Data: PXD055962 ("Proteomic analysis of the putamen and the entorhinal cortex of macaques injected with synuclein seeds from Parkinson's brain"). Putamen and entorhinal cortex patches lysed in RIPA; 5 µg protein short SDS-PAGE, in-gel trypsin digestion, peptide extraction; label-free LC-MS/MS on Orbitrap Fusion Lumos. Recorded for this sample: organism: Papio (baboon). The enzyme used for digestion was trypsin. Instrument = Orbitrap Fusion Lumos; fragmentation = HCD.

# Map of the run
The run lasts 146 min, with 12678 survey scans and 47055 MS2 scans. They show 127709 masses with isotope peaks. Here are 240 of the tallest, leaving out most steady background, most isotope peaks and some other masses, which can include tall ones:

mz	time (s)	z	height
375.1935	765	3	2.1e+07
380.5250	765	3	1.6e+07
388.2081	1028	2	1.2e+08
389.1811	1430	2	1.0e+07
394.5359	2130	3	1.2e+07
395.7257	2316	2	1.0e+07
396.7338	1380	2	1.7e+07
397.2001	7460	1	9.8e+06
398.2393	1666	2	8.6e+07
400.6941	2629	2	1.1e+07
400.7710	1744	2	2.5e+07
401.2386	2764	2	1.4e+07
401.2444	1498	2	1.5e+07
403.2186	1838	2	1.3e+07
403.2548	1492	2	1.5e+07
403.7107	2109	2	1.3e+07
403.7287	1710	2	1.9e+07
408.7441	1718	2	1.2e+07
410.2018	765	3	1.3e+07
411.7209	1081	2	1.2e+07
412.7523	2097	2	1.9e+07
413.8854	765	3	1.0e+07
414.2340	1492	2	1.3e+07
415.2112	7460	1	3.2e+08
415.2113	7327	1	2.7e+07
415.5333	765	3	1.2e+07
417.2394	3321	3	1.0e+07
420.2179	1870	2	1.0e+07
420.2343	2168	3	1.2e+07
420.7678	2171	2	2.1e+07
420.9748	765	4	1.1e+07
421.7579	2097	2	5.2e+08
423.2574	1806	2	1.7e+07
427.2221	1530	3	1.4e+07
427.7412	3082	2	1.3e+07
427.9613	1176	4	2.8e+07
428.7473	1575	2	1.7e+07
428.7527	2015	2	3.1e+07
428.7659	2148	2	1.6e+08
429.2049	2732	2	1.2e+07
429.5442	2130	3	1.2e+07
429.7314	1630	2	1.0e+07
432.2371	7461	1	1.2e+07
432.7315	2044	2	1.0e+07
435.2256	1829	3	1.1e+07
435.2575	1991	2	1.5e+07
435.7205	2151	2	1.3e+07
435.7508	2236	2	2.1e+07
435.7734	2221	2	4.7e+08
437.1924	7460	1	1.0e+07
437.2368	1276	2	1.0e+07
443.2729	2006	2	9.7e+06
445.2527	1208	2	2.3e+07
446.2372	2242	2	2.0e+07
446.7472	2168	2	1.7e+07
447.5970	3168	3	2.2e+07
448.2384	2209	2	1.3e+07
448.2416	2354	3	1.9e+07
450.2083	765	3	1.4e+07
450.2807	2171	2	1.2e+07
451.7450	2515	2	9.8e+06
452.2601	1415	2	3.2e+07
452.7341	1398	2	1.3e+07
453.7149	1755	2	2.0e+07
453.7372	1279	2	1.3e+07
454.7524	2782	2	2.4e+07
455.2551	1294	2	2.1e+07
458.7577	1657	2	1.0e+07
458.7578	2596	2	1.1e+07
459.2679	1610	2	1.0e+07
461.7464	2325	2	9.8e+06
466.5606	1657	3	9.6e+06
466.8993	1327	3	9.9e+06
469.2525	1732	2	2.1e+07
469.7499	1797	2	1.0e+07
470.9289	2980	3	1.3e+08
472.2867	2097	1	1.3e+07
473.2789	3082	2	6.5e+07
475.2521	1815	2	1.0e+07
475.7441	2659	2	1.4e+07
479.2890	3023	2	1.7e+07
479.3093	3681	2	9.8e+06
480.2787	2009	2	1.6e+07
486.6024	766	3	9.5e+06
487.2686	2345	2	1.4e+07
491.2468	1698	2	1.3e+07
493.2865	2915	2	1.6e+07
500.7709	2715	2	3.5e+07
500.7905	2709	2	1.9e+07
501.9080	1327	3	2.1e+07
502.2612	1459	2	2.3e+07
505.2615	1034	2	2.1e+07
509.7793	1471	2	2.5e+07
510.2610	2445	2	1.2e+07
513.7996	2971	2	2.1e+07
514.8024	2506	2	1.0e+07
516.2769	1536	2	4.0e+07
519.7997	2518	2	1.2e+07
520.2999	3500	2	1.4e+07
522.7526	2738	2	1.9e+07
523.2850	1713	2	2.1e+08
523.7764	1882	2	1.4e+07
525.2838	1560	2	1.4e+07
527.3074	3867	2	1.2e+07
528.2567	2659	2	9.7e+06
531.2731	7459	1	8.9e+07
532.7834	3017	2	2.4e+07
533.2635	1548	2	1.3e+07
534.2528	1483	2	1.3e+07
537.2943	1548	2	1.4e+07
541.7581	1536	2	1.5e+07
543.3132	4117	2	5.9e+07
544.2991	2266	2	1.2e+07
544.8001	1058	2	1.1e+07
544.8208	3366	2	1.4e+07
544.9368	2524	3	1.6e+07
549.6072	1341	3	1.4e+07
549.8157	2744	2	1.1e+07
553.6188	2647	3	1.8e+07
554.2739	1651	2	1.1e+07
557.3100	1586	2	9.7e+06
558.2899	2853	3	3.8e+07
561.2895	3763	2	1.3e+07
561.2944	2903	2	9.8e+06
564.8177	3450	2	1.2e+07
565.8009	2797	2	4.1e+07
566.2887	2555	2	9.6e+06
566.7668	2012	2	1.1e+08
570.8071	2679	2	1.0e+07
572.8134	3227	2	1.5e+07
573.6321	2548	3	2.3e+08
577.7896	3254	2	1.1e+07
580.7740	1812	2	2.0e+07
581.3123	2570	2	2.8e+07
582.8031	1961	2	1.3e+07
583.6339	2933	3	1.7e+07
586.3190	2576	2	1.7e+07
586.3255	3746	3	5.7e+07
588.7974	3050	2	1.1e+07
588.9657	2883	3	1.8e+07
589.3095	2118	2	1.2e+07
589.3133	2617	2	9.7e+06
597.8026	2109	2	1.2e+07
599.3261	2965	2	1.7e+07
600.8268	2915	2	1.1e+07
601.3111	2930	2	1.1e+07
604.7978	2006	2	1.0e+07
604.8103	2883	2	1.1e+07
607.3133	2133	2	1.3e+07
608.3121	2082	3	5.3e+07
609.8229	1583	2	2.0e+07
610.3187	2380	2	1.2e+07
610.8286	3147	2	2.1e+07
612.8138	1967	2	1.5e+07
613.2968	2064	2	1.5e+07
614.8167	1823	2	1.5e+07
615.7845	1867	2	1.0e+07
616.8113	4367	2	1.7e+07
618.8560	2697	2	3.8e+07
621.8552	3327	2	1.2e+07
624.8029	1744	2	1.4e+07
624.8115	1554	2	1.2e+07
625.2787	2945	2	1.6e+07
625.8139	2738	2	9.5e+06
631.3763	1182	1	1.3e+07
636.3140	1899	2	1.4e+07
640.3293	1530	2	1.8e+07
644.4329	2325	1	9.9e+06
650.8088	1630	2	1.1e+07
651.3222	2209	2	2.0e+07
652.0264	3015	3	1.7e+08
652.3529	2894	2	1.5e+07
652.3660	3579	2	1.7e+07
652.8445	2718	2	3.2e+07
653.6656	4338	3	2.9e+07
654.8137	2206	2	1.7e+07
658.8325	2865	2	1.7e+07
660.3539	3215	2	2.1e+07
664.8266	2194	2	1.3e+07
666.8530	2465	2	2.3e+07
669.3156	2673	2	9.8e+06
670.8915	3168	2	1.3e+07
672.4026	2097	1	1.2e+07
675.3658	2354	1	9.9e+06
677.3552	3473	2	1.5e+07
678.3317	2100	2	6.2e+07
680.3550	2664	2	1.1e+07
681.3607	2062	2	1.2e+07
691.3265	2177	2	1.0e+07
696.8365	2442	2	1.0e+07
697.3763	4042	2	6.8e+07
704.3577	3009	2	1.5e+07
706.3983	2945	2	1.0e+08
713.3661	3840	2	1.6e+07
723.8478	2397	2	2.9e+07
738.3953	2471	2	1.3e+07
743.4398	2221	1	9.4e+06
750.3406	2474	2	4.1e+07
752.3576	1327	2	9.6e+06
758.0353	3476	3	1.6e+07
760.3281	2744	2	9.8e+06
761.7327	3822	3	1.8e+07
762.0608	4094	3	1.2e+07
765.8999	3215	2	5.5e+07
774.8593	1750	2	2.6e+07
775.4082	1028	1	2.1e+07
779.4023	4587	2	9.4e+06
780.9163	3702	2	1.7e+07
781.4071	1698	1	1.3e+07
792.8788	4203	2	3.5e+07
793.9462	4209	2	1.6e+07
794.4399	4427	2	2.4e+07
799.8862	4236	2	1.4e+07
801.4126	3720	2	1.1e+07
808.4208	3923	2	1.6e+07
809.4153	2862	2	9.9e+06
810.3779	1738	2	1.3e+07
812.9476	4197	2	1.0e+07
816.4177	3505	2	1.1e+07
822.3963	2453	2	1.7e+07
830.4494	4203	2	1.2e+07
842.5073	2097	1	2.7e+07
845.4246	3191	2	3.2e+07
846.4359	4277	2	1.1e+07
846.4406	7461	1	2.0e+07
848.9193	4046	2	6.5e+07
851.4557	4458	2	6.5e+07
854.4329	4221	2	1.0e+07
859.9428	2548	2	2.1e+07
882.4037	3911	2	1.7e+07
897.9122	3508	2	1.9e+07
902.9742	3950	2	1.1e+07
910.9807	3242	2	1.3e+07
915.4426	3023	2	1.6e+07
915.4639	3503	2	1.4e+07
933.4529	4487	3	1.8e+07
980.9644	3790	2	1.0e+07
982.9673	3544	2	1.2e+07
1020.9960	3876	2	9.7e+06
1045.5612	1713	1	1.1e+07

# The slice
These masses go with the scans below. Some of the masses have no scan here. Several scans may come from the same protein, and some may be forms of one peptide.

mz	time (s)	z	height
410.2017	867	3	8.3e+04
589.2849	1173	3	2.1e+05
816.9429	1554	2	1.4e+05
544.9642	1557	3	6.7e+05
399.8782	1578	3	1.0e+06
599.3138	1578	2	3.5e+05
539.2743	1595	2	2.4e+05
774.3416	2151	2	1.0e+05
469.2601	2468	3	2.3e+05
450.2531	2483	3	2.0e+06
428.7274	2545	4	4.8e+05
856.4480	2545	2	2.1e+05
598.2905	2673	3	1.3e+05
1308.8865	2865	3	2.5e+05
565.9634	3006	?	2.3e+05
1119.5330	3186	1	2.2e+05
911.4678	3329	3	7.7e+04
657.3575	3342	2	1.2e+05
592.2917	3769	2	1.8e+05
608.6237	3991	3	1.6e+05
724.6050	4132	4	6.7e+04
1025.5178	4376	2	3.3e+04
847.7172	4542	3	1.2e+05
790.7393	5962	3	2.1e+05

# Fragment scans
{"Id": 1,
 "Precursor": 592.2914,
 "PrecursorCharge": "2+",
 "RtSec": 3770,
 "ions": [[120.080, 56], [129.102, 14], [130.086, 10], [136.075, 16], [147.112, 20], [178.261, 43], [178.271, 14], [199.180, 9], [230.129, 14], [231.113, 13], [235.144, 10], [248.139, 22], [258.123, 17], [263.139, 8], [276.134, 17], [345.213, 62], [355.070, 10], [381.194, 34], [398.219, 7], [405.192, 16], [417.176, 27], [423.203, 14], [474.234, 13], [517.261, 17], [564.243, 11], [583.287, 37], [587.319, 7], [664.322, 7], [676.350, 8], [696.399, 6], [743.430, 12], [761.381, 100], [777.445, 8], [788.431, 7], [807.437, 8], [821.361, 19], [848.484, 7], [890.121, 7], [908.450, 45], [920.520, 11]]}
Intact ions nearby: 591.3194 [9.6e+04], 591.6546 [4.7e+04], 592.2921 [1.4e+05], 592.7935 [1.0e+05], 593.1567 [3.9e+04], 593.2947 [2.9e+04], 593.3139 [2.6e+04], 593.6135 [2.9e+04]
Peak assignments: 147.112: y1, 345.213: y3, 517.261: y5, 664.322: y6, 761.381: y7, 381.194: y7++, 908.450: y8, 276.134: b2, 423.203: b3, 129.102: y1-H2O, 130.086: y1-NH3, 258.123: b2-H2O, 405.192: b3-H2O, 821.361: b7-H2O, 248.139: a2, 583.287: parent-H2O++, 417.176: internal-PFGD, 120.080: Imm-F
Sequence: QFFPFGDPTK
Posterior probability: 0.99
Not ruled out: none in contention
From: Neuronal calcium sensor 1 (A0A2I3MUT4, Papio anubis)

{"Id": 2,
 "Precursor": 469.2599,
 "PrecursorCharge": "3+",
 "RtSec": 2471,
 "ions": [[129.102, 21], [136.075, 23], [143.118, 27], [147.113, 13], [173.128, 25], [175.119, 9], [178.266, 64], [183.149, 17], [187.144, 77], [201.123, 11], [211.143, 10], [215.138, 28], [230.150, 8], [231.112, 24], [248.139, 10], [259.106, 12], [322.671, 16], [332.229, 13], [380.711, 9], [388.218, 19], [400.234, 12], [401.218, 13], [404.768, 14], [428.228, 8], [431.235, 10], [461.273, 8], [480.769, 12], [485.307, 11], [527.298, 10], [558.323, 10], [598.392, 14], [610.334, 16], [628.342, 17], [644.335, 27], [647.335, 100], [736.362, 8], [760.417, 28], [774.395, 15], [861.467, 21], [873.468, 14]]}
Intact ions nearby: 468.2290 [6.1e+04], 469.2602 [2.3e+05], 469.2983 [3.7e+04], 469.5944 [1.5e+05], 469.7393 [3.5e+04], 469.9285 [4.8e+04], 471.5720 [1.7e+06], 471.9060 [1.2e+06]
Peak assignments: 147.113: y1, 332.229: y2, 461.273: y3, 647.335: y5, 760.417: y6, 380.711: y6++, 861.467: y7, 431.235: y7++, 480.769: y8++, 129.102: y1-H2O, 259.106: b2-NH3, 428.228: b4-H2O, 527.298: b5-H2O, 628.342: b6-H2O, 248.139: a2
Sequence: QFGIVTIGEEK[+57.0215]K
Posterior probability: 0.75
Not ruled out: something else (prob. 0.25)
From: Neuronal membrane glycoprotein M6-a (GPM6A, A0A8I5MVU4, Papio anubis), if the peptide is right

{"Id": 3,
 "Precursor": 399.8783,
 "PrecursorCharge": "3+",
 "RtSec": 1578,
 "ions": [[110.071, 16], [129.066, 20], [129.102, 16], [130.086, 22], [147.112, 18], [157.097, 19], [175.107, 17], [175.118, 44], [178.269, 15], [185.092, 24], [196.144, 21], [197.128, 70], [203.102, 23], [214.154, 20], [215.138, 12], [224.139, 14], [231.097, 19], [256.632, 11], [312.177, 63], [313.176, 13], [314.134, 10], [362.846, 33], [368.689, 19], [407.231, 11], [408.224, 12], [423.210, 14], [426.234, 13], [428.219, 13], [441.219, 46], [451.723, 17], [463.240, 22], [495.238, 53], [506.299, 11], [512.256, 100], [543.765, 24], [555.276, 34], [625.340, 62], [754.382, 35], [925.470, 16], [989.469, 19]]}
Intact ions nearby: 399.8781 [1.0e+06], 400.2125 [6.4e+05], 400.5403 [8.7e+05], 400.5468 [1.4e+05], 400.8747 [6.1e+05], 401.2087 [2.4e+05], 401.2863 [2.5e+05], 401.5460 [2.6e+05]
Peak assignments: 175.118: y1, 312.177: y2, 441.219: y3, 512.256: y4, 256.632: y4++, 625.340: y5, 313.176: y5++, 754.382: y6, 428.219: y7++, 423.210: y3-H2O, 368.689: y6-H2O++, 224.139: b2-H2O, 426.234: b4-H2O, 555.276: b5-H2O, 214.154: a2, 175.107: internal-TT-CO, 185.092: internal-TT-H2O, 197.128: internal-IT-H2O, 203.102: internal-TT, 215.138: internal-IT, 231.097: internal-TE, 110.071: Imm-H
Sequence: QITTELAEHR
Posterior probability: 0.99
Not ruled out: none in contention
From: Pleckstrin and Sec7 domain containing 3 (PSD3, A0A2I3LRR2, Papio anubis)

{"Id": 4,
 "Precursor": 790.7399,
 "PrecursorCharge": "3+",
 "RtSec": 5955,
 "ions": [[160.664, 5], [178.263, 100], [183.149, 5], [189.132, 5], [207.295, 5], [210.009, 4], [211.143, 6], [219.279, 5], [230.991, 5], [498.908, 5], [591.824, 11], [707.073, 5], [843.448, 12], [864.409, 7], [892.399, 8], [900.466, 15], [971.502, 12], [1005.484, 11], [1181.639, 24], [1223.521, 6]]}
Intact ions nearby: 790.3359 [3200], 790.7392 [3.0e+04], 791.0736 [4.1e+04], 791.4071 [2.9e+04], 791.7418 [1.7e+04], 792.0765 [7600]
Peak assignments: 843.448: y7, 900.466: y8, 971.502: y9, 1181.639: y11
Sequence: [+42.0106]-AAPPDPQDELLPLAGPGSQWLR
Posterior probability: 0.60
Not ruled out: something else (prob. 0.40)
From: Reticulon (RTN1, A0A096NVF6, Papio anubis), if the peptide is right

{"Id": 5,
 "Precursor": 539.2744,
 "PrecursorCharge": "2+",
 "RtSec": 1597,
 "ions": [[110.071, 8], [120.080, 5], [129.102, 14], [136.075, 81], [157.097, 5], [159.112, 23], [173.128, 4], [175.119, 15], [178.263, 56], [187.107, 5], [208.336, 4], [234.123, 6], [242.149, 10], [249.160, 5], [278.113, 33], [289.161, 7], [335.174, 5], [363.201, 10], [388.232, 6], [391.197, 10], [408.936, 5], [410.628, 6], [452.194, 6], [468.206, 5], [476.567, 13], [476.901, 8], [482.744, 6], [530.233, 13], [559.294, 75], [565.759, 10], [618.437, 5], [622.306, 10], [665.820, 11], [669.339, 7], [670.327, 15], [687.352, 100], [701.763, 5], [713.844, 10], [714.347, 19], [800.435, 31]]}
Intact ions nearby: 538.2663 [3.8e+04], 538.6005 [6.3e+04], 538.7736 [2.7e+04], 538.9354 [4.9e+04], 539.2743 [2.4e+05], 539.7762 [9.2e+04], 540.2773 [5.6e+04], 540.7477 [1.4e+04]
Peak assignments: 175.119: y1, 289.161: y2, 388.232: y3, 559.294: y5, 687.352: y6, 800.435: y7, 278.113: b3, 391.197: b4, 670.327: y6-NH3, 363.201: a4, 242.149: internal-LQ, 136.075: Imm-Y
Sequence: GGYLQGNVNR
Posterior probability: 0.99
Not ruled out: none in contention
From: Cystine/glutamate transporter (SLC7A11, A0A096NG78, Papio anubis)

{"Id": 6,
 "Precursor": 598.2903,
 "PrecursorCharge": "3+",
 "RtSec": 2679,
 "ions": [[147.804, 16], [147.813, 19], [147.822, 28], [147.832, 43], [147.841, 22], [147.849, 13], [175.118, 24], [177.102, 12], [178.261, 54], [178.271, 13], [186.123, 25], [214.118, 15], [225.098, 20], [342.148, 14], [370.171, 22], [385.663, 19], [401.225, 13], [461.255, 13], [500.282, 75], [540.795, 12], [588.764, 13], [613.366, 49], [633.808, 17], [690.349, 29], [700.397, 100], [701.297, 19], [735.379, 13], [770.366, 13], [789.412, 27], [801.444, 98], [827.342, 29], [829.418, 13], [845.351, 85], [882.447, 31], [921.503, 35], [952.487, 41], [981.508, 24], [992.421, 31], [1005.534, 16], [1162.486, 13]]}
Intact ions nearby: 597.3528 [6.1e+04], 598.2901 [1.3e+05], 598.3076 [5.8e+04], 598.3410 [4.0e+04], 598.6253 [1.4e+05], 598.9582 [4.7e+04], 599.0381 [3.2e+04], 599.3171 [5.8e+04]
Peak assignments: 175.118: y1, 801.444: y7, 401.225: y7++, 1005.534: y9, 701.297: b6, 845.351: b8, 992.421: b9, 827.342: b8-H2O
Sequence: MAC[+57.0215]PLQSGFPARTNSR
Posterior probability: 0.85
Not ruled out: something else (prob. 0.15)
From: Chromosome 12 open reading frame 56 (C12orf56, A0A096NAT7, Papio anubis)

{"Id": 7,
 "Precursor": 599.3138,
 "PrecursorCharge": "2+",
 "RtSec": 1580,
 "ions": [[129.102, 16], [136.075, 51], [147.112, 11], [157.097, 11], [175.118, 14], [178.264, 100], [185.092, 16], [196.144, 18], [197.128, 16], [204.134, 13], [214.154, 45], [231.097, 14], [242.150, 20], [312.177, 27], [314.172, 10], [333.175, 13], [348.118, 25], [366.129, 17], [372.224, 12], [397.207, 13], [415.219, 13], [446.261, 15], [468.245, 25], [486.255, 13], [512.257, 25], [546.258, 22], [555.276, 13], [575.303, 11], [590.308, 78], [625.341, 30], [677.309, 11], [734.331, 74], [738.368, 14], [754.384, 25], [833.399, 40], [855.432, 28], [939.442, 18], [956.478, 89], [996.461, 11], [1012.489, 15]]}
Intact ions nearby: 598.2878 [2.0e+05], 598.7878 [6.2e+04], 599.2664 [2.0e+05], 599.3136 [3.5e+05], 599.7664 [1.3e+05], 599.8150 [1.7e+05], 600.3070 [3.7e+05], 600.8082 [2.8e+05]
The same neutral mass as scan 3, at another charge and at about the same time. Shared peaks include scan 3's y1, y2, y4, y5 and y6.
Peak assignments: 175.118: y1, 312.177: y2, 512.257: y4, 625.341: y5, 754.384: y6, 855.432: y7, 956.478: y8, 242.150: b2, 555.276: b5-H2O, 214.154: a2, 590.308: parent-H2O++, 314.172: internal-ELA, 415.219: internal-TELA
Sequence: QITTELAEHR
Posterior probability: 0.99
Not ruled out: none in contention
From: Pleckstrin and Sec7 domain containing 3 (PSD3, A0A2I3LRR2, Papio anubis)

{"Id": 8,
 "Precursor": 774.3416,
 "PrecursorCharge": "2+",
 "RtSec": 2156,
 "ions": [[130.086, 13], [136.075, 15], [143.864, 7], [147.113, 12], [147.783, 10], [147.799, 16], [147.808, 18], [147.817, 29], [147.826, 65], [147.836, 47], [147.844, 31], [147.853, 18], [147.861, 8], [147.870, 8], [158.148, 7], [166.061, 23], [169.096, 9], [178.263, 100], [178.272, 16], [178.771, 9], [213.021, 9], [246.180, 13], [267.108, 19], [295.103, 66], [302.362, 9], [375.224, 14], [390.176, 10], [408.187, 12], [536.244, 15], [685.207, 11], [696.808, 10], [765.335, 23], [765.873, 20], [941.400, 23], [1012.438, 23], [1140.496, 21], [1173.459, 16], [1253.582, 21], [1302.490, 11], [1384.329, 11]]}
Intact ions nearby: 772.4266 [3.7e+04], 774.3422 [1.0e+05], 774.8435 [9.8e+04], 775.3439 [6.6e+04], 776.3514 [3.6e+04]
Peak assignments: 147.113: y1, 246.180: y2, 375.224: y3, 941.400: y7, 1012.438: y8, 1140.496: y9, 1253.582: y10, 166.061: b1, 295.103: b2, 408.187: b3, 536.244: b4, 1173.459: b9, 130.086: y1-NH3, 390.176: b3-H2O, 267.108: a2, 765.335: parent-H2O++, 136.075: Imm-Y
Sequence: [+27.9949]-HELQANC[+57.0215]YEEVK
Posterior probability: 0.85
Not ruled out: something else (prob. 0.15)
From: Cofilin 1 (A0A096P5B3, Papio anubis)

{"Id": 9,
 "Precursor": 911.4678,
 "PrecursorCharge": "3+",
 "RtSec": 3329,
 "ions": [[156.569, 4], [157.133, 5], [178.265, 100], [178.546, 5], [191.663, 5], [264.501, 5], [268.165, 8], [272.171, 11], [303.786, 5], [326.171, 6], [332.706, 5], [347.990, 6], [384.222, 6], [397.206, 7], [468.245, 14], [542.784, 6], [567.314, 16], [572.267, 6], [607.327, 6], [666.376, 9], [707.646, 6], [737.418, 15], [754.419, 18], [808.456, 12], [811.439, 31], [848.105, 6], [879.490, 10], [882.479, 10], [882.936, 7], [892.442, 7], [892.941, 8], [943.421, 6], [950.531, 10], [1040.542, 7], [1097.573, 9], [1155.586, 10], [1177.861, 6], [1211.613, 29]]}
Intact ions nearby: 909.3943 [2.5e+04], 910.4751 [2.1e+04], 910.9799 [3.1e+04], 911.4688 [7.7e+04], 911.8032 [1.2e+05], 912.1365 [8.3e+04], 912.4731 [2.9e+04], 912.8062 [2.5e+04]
Peak assignments: 272.171: y2, 754.419: y8, 811.439: y9, 882.479: y10, 1040.542: y12, 1097.573: y13, 1211.613: y15, 326.171: b3, 397.206: b4, 468.245: b5, 567.314: b6, 666.376: b7, 737.418: b8, 808.456: b9, 879.490: b10, 950.531: b11, 882.936: y22-H2O++, 268.165: internal-GLP
Sequence: PVEAAVVAAAAPSSGSGVGGGGTAGPGTGGLPR
Posterior probability: 0.99
Not ruled out: none in contention
From: Mitochondrial import receptor subunit TOM70 (A0A096MTQ6, Papio anubis)

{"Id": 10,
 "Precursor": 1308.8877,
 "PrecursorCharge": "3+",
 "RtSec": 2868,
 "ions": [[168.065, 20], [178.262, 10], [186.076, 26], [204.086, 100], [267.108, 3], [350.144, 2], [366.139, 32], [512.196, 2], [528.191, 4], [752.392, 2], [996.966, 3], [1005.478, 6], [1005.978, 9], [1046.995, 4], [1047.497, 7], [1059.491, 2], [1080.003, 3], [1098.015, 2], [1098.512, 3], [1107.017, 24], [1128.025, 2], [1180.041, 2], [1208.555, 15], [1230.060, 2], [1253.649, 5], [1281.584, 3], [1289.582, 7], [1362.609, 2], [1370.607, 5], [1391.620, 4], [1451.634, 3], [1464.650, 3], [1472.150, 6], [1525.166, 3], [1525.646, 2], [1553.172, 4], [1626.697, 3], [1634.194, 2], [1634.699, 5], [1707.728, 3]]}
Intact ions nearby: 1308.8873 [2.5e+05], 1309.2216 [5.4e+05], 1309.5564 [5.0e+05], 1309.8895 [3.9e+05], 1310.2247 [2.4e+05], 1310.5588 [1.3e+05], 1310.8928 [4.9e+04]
Peak assignments: nothing assigned
Sequence: unassigned

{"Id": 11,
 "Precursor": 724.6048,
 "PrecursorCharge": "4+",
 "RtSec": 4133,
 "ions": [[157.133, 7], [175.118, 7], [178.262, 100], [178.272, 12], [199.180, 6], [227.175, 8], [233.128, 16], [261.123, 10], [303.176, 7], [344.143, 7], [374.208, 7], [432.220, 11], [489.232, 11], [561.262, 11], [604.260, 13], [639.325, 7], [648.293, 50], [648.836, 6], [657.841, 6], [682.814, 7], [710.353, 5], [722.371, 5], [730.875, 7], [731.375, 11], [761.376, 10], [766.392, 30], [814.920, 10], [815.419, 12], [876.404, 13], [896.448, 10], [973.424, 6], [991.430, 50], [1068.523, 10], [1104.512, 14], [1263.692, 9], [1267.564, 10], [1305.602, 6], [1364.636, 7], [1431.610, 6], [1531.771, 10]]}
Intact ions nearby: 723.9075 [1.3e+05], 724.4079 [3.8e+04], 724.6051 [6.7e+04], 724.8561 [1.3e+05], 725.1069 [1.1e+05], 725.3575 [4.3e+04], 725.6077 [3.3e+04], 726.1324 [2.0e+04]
Peak assignments: 175.118: y1, 303.176: y2, 432.220: y3, 561.262: y4, 648.293: y5, 761.376: y6, 876.404: y7, 991.430: y8, 1104.512: y9, 1364.636: y11, 682.814: y11++, 227.175: b2, 730.875: b12++, 1531.771: b13, 766.392: b13++, 814.920: b14++, 896.448: b15++, 973.424: y8-H2O, 199.180: a2, 233.128: internal-PY-CO, 261.123: internal-PY, 344.143: internal-IDD, 374.208: internal-PYI, 489.232: internal-PYID, 604.260: internal-PYIDD, 731.375: b12++ isotope, 815.419: b14++ isotope
Sequence: IIKDHLFEESTFAPYIDDLSEEQR
Posterior probability: 0.99
Not ruled out: none in contention
From: Reticulon (RTN1, A0A096NVF6, Papio anubis)

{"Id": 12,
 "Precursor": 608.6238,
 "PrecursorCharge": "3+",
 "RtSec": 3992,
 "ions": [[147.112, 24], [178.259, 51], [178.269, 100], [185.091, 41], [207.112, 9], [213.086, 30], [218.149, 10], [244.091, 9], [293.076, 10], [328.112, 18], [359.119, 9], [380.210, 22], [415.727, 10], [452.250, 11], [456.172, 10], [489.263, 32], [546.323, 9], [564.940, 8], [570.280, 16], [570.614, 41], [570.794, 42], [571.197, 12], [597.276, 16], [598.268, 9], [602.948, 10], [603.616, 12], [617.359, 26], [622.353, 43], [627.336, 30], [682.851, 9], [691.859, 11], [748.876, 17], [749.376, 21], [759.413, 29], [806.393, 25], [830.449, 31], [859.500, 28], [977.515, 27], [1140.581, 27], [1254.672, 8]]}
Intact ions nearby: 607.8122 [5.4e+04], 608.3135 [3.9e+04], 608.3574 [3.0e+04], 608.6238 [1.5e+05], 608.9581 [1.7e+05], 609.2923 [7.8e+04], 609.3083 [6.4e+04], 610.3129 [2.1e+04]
Peak assignments: 147.112: y1, 218.149: y2, 452.250: y4, 622.353: y6, 759.413: y7, 380.210: y7++, 830.449: y8, 415.727: y8++, 977.515: y9, 489.263: y9++, 1140.581: y10, 570.794: y10++, 627.336: y11++, 691.859: y12++, 748.876: y13++, 806.393: y14++, 570.280: y15+++, 213.086: b2, 328.112: b3, 571.197: b5, 682.851: y12-H2O++, 185.091: a2, 602.948: parent-NH3+++, 244.091: internal-NE, 359.119: internal-DNE, 456.172: internal-PDNE, 749.376: y13++ isotope
Sequence: DPDNELYFAHGLFSAK
Posterior probability: 0.99
Not ruled out: none in contention
From: Phosphatidylinositol specific phospholipase C X domain containing 3 (PLCXD3, A0A8I5R1N3, Papio anubis)

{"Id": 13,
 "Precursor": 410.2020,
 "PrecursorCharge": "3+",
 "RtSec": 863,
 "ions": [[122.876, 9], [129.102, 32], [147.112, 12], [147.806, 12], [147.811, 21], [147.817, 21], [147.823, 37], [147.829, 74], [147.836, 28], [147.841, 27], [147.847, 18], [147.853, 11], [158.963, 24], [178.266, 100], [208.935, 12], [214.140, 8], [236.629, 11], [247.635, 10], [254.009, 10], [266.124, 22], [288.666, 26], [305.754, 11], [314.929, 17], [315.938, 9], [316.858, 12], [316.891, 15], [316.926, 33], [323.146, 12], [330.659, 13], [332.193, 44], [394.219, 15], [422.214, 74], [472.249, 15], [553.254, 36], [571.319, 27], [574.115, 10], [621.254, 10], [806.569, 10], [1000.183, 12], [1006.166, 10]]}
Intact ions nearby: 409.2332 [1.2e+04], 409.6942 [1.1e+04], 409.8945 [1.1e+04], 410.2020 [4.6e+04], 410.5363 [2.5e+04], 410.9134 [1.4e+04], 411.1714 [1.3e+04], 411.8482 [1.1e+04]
Peak assignments: nothing assigned
Sequence: unknown

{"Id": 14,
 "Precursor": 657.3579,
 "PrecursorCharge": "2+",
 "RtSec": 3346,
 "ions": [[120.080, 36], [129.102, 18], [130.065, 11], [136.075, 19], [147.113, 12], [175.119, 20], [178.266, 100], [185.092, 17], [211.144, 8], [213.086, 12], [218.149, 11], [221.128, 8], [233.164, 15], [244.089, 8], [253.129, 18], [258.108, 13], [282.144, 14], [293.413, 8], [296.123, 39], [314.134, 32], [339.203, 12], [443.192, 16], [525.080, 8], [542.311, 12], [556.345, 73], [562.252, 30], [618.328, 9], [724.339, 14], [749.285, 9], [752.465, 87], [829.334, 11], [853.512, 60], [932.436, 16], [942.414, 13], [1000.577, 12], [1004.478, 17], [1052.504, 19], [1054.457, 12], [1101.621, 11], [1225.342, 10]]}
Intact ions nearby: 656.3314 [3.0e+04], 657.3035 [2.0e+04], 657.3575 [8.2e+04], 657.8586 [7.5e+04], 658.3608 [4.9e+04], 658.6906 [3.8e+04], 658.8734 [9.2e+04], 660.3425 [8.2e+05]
Peak assignments: 147.113: y1, 218.149: y2, 556.345: y5, 752.465: y7, 853.512: y8, 1000.577: y9, 1101.621: y10, 213.086: b2, 314.134: b3, 562.252: b5, 129.102: y1-H2O, 542.311: y10-H2O++, 296.123: b3-H2O, 443.192: b4-H2O, 185.092: a2, 211.144: internal-PI, 339.203: internal-PIQ, 120.080: Imm-F
Sequence: DPTFTPVPIQAK
Posterior probability: 0.99
Not ruled out: none in contention
From: Angiotensinogen (AGT, A0A096N678, Papio anubis)

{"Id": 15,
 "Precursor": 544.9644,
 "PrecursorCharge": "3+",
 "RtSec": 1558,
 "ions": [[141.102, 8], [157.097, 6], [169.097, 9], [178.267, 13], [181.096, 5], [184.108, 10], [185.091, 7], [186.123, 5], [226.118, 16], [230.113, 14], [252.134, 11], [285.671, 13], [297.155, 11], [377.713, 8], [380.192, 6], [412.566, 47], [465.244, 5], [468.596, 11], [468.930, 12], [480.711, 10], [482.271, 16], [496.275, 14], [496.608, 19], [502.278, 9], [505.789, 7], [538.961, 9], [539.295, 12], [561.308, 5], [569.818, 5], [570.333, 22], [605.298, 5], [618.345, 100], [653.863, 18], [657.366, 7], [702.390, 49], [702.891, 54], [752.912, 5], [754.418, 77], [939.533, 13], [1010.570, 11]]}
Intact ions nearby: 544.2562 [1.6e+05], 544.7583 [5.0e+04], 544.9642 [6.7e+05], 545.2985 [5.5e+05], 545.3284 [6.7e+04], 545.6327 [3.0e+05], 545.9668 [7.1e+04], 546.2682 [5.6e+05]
Peak assignments: 570.333: y6, 285.671: y6++, 657.366: y7, 754.418: y8, 377.713: y8++, 939.533: y10, 1010.570: y11, 505.789: y11++, 569.818: y12++, 618.345: y13++, 653.863: y14++, 702.390: y15++, 468.596: y15+++, 752.912: y16++, 502.278: y16+++, 230.113: b3, 561.308: y12-NH3++, 380.192: b5-H2O, 605.298: b7-H2O, 538.961: parent-H2O+++, 141.102: internal-PA-CO, 157.097: internal-PS-CO, 169.097: internal-PA, 185.091: internal-PS, 186.123: internal-GK, 226.118: internal-PQ, 297.155: internal-APQ, 465.244: internal-PAPQA, 482.271: internal-PQAGK, 468.930: y15+++ isotope, 539.295: parent-H2O+++ isotope, 702.891: y15++ isotope
Sequence: GATPAPQAGKPSPGLGAR
Posterior probability: 0.99
Not ruled out: none in contention
From: Reticulon (RTN1, A0A096NVF6, Papio anubis)

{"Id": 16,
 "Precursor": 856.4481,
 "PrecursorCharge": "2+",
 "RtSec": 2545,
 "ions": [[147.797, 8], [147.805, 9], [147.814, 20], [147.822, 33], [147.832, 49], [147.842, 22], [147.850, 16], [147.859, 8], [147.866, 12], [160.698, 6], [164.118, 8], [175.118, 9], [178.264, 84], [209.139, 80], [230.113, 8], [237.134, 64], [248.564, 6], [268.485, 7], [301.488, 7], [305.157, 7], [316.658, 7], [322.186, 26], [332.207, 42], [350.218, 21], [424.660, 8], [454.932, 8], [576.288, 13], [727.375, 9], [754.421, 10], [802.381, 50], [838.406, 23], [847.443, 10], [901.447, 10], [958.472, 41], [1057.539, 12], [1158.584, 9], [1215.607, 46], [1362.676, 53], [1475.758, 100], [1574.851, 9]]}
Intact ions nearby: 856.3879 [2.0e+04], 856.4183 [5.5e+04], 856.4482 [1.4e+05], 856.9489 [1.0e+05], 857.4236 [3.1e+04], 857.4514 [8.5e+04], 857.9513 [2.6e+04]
Peak assignments: 175.118: y1, 576.288: y4, 802.381: y6, 901.447: y7, 958.472: y8, 1057.539: y9, 1158.584: y10, 1215.607: y11, 1362.676: y12, 1475.758: y13, 237.134: b2, 350.218: b3, 754.421: b7, 332.207: b3-H2O, 209.139: a2, 847.443: parent-H2O++
Sequence: HVLFGTVGVPEHTYR
Posterior probability: 0.99
Not ruled out: none in contention
From: Thy-1 membrane glycoprotein (THY1, A0A096N7S0, Papio anubis)

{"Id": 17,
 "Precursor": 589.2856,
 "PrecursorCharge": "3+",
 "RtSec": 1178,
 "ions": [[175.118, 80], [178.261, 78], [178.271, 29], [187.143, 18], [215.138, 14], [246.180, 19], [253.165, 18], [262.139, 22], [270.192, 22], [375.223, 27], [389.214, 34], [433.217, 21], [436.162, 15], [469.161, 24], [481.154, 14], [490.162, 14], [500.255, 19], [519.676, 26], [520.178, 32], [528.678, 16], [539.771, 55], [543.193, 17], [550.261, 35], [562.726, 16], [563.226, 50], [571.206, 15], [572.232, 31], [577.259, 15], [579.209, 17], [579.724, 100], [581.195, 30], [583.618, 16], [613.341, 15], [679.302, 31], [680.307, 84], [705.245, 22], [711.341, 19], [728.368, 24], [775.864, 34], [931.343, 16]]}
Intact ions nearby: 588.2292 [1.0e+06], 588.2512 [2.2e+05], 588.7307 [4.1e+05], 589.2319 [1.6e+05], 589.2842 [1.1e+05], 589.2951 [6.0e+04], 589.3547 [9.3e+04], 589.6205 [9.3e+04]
Peak assignments: 175.118: y1, 500.255: y4, 613.341: y5, 728.368: y6, 433.217: y7++, 711.341: y11++, 775.864: y12++, 577.259: b9++
Sequence: SKEE[+57.0215]QELHDIHSTR
Posterior probability: 0.25
Not ruled out: SKEEQE[+57.0215]LHDIHSTR (prob. 0.25); SKEEQELH[+57.0215]DIHSTR (prob. 0.10); something else (prob. 0.40)
From: Neuronal membrane glycoprotein M6-a (GPM6A, A0A8I5MVU4, Papio anubis), if the peptide is right

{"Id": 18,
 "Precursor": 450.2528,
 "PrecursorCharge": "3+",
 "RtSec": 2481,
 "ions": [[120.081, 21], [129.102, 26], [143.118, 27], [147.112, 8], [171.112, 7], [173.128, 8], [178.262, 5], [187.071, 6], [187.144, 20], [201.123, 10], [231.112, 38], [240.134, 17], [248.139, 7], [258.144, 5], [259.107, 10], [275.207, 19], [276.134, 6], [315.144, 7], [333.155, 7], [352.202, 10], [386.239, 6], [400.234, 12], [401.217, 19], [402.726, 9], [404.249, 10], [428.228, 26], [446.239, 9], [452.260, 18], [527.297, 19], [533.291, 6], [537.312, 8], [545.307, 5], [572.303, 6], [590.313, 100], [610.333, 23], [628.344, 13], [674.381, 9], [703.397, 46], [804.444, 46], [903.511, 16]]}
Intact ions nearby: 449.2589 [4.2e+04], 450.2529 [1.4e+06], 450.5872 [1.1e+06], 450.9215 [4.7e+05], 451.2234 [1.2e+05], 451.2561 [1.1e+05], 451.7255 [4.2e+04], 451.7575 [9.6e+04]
Peak assignments: 147.112: y1, 275.207: y2, 404.249: y3, 533.291: y4, 590.313: y5, 703.397: y6, 352.202: y6++, 804.444: y7, 402.726: y7++, 903.511: y8, 452.260: y8++, 537.312: y10++, 276.134: b2, 333.155: b3, 446.239: b4, 545.307: b5, 129.102: y1-H2O, 386.239: y3-H2O, 258.144: y4-H2O++, 572.303: y5-H2O, 259.107: b2-NH3, 315.144: b3-H2O, 428.228: b4-H2O, 527.297: b5-H2O, 628.344: b6-H2O, 248.139: a2, 143.118: internal-GI-CO, 171.112: internal-GI, 173.128: internal-VT-CO, 187.071: internal-GE, 201.123: internal-VT, 120.081: Imm-F
Sequence: QFGIVTIGEEKK
Posterior probability: 0.99
Not ruled out: none in contention
From: Neuronal membrane glycoprotein M6-a (GPM6A, A0A8I5MVU4, Papio anubis)

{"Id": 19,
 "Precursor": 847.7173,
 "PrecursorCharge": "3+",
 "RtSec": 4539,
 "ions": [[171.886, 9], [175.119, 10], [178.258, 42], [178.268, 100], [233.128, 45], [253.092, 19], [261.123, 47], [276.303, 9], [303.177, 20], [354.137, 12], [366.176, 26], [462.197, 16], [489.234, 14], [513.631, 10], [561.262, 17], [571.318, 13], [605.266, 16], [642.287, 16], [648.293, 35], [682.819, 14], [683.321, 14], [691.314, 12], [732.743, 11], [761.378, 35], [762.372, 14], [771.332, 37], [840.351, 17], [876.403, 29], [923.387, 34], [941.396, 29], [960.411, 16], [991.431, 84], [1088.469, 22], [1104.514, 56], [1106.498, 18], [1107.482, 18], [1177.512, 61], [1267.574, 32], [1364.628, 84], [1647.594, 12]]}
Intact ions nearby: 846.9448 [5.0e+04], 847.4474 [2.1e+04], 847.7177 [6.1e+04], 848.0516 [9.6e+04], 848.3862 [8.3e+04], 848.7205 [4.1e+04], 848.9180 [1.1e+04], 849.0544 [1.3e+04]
Against scan 11, the neutral mass is about 354.26 Da lighter. Recurring here: that scan's y4, y5, y6, y7, y8, y9, y11 and y11++. Shifted by that mass: that scan's b13 to 1177.512 (b10 here).
Peak assignments: 175.119: y1, 303.177: y2, 561.262: y4, 648.293: y5, 761.378: y6, 876.403: y7, 991.431: y8, 1104.514: y9, 1267.574: y10, 1364.628: y11, 682.819: y11++, 253.092: b2, 366.176: b3, 642.287: b5, 771.332: b6, 1177.512: b10, 840.351: b7-H2O, 941.396: b8-H2O, 233.128: internal-PY-CO, 261.123: internal-PY, 489.234: internal-PYID, 683.321: y11++ isotope
Sequence: DHLFEESTFAPYIDDLSEEQR
Posterior probability: 0.99
Not ruled out: none in contention
From: Reticulon (RTN1, A0A096NVF6, Papio anubis)

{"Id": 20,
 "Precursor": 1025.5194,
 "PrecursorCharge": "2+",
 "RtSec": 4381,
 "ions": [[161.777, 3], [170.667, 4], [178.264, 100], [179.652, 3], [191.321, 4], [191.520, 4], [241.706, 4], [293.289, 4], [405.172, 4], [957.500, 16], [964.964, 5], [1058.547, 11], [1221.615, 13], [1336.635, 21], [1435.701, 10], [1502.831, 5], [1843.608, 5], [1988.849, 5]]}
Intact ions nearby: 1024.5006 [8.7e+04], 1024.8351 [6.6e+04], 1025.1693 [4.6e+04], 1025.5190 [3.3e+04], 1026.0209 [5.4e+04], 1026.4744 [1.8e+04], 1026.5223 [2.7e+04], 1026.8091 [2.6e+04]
Peak assignments: 957.500: y8, 1058.547: y9, 1221.615: y10, 1336.635: y11, 1435.701: y12
Sequence: IDSVSLVDYTPTDQDLLR
Posterior probability: 0.90
Not ruled out: none in contention
From: Guanine nucleotide-binding protein G(olf) subunit alpha (GNAL, A0A8I5R0H1, Papio anubis)

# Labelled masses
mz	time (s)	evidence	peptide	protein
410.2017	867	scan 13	no label	-
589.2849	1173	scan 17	SKEE[+57.0215]QELHDIHSTR (only a guess)	GPM6A, if the peptide is right
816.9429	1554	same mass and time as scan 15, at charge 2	GATPAPQAGKPSPGLGAR	RTN1
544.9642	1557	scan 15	GATPAPQAGKPSPGLGAR	RTN1
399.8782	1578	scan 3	QITTELAEHR	PSD3
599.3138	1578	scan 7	QITTELAEHR	PSD3
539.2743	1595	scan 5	GGYLQGNVNR	SLC7A11
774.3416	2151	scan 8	[+27.9949]-HELQANC[+57.0215]YEEVK	Cofilin 1 (A0A096P5B3)
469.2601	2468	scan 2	QFGIVTIGEEK[+57.0215]K (uncertain)	GPM6A, if the peptide is right
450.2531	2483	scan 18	QFGIVTIGEEKK	GPM6A
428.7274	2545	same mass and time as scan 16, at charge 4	HVLFGTVGVPEHTYR	THY1
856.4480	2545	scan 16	HVLFGTVGVPEHTYR	THY1
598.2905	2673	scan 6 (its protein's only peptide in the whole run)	MAC[+57.0215]PLQSGFPARTNSR	C12orf56 (rests on one peptide)
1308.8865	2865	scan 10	no label	-
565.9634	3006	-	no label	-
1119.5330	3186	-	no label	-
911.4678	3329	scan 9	PVEAAVVAAAAPSSGSGVGGGGTAGPGTGGLPR	Mitochondrial import receptor subunit TOM70 (A0A096MTQ6)
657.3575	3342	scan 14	DPTFTPVPIQAK	AGT
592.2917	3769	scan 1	QFFPFGDPTK	Neuronal calcium sensor 1 (A0A2I3MUT4)
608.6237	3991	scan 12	DPDNELYFAHGLFSAK	PLCXD3
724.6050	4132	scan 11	IIKDHLFEESTFAPYIDDLSEEQR	RTN1
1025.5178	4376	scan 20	IDSVSLVDYTPTDQDLLR	GNAL
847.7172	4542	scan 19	DHLFEESTFAPYIDDLSEEQR	RTN1
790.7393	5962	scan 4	[+42.0106]-AAPPDPQDELLPLAGPGSQWLR (uncertain)	RTN1, if the peptide is right

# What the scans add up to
- Scans 11, 15 and 19: 3 peptides of Reticulon (RTN1, A0A096NVF6, Papio anubis). These scans cover residues 37-54 and 249-272 of its 776 residues. Scan 4 may belong here too.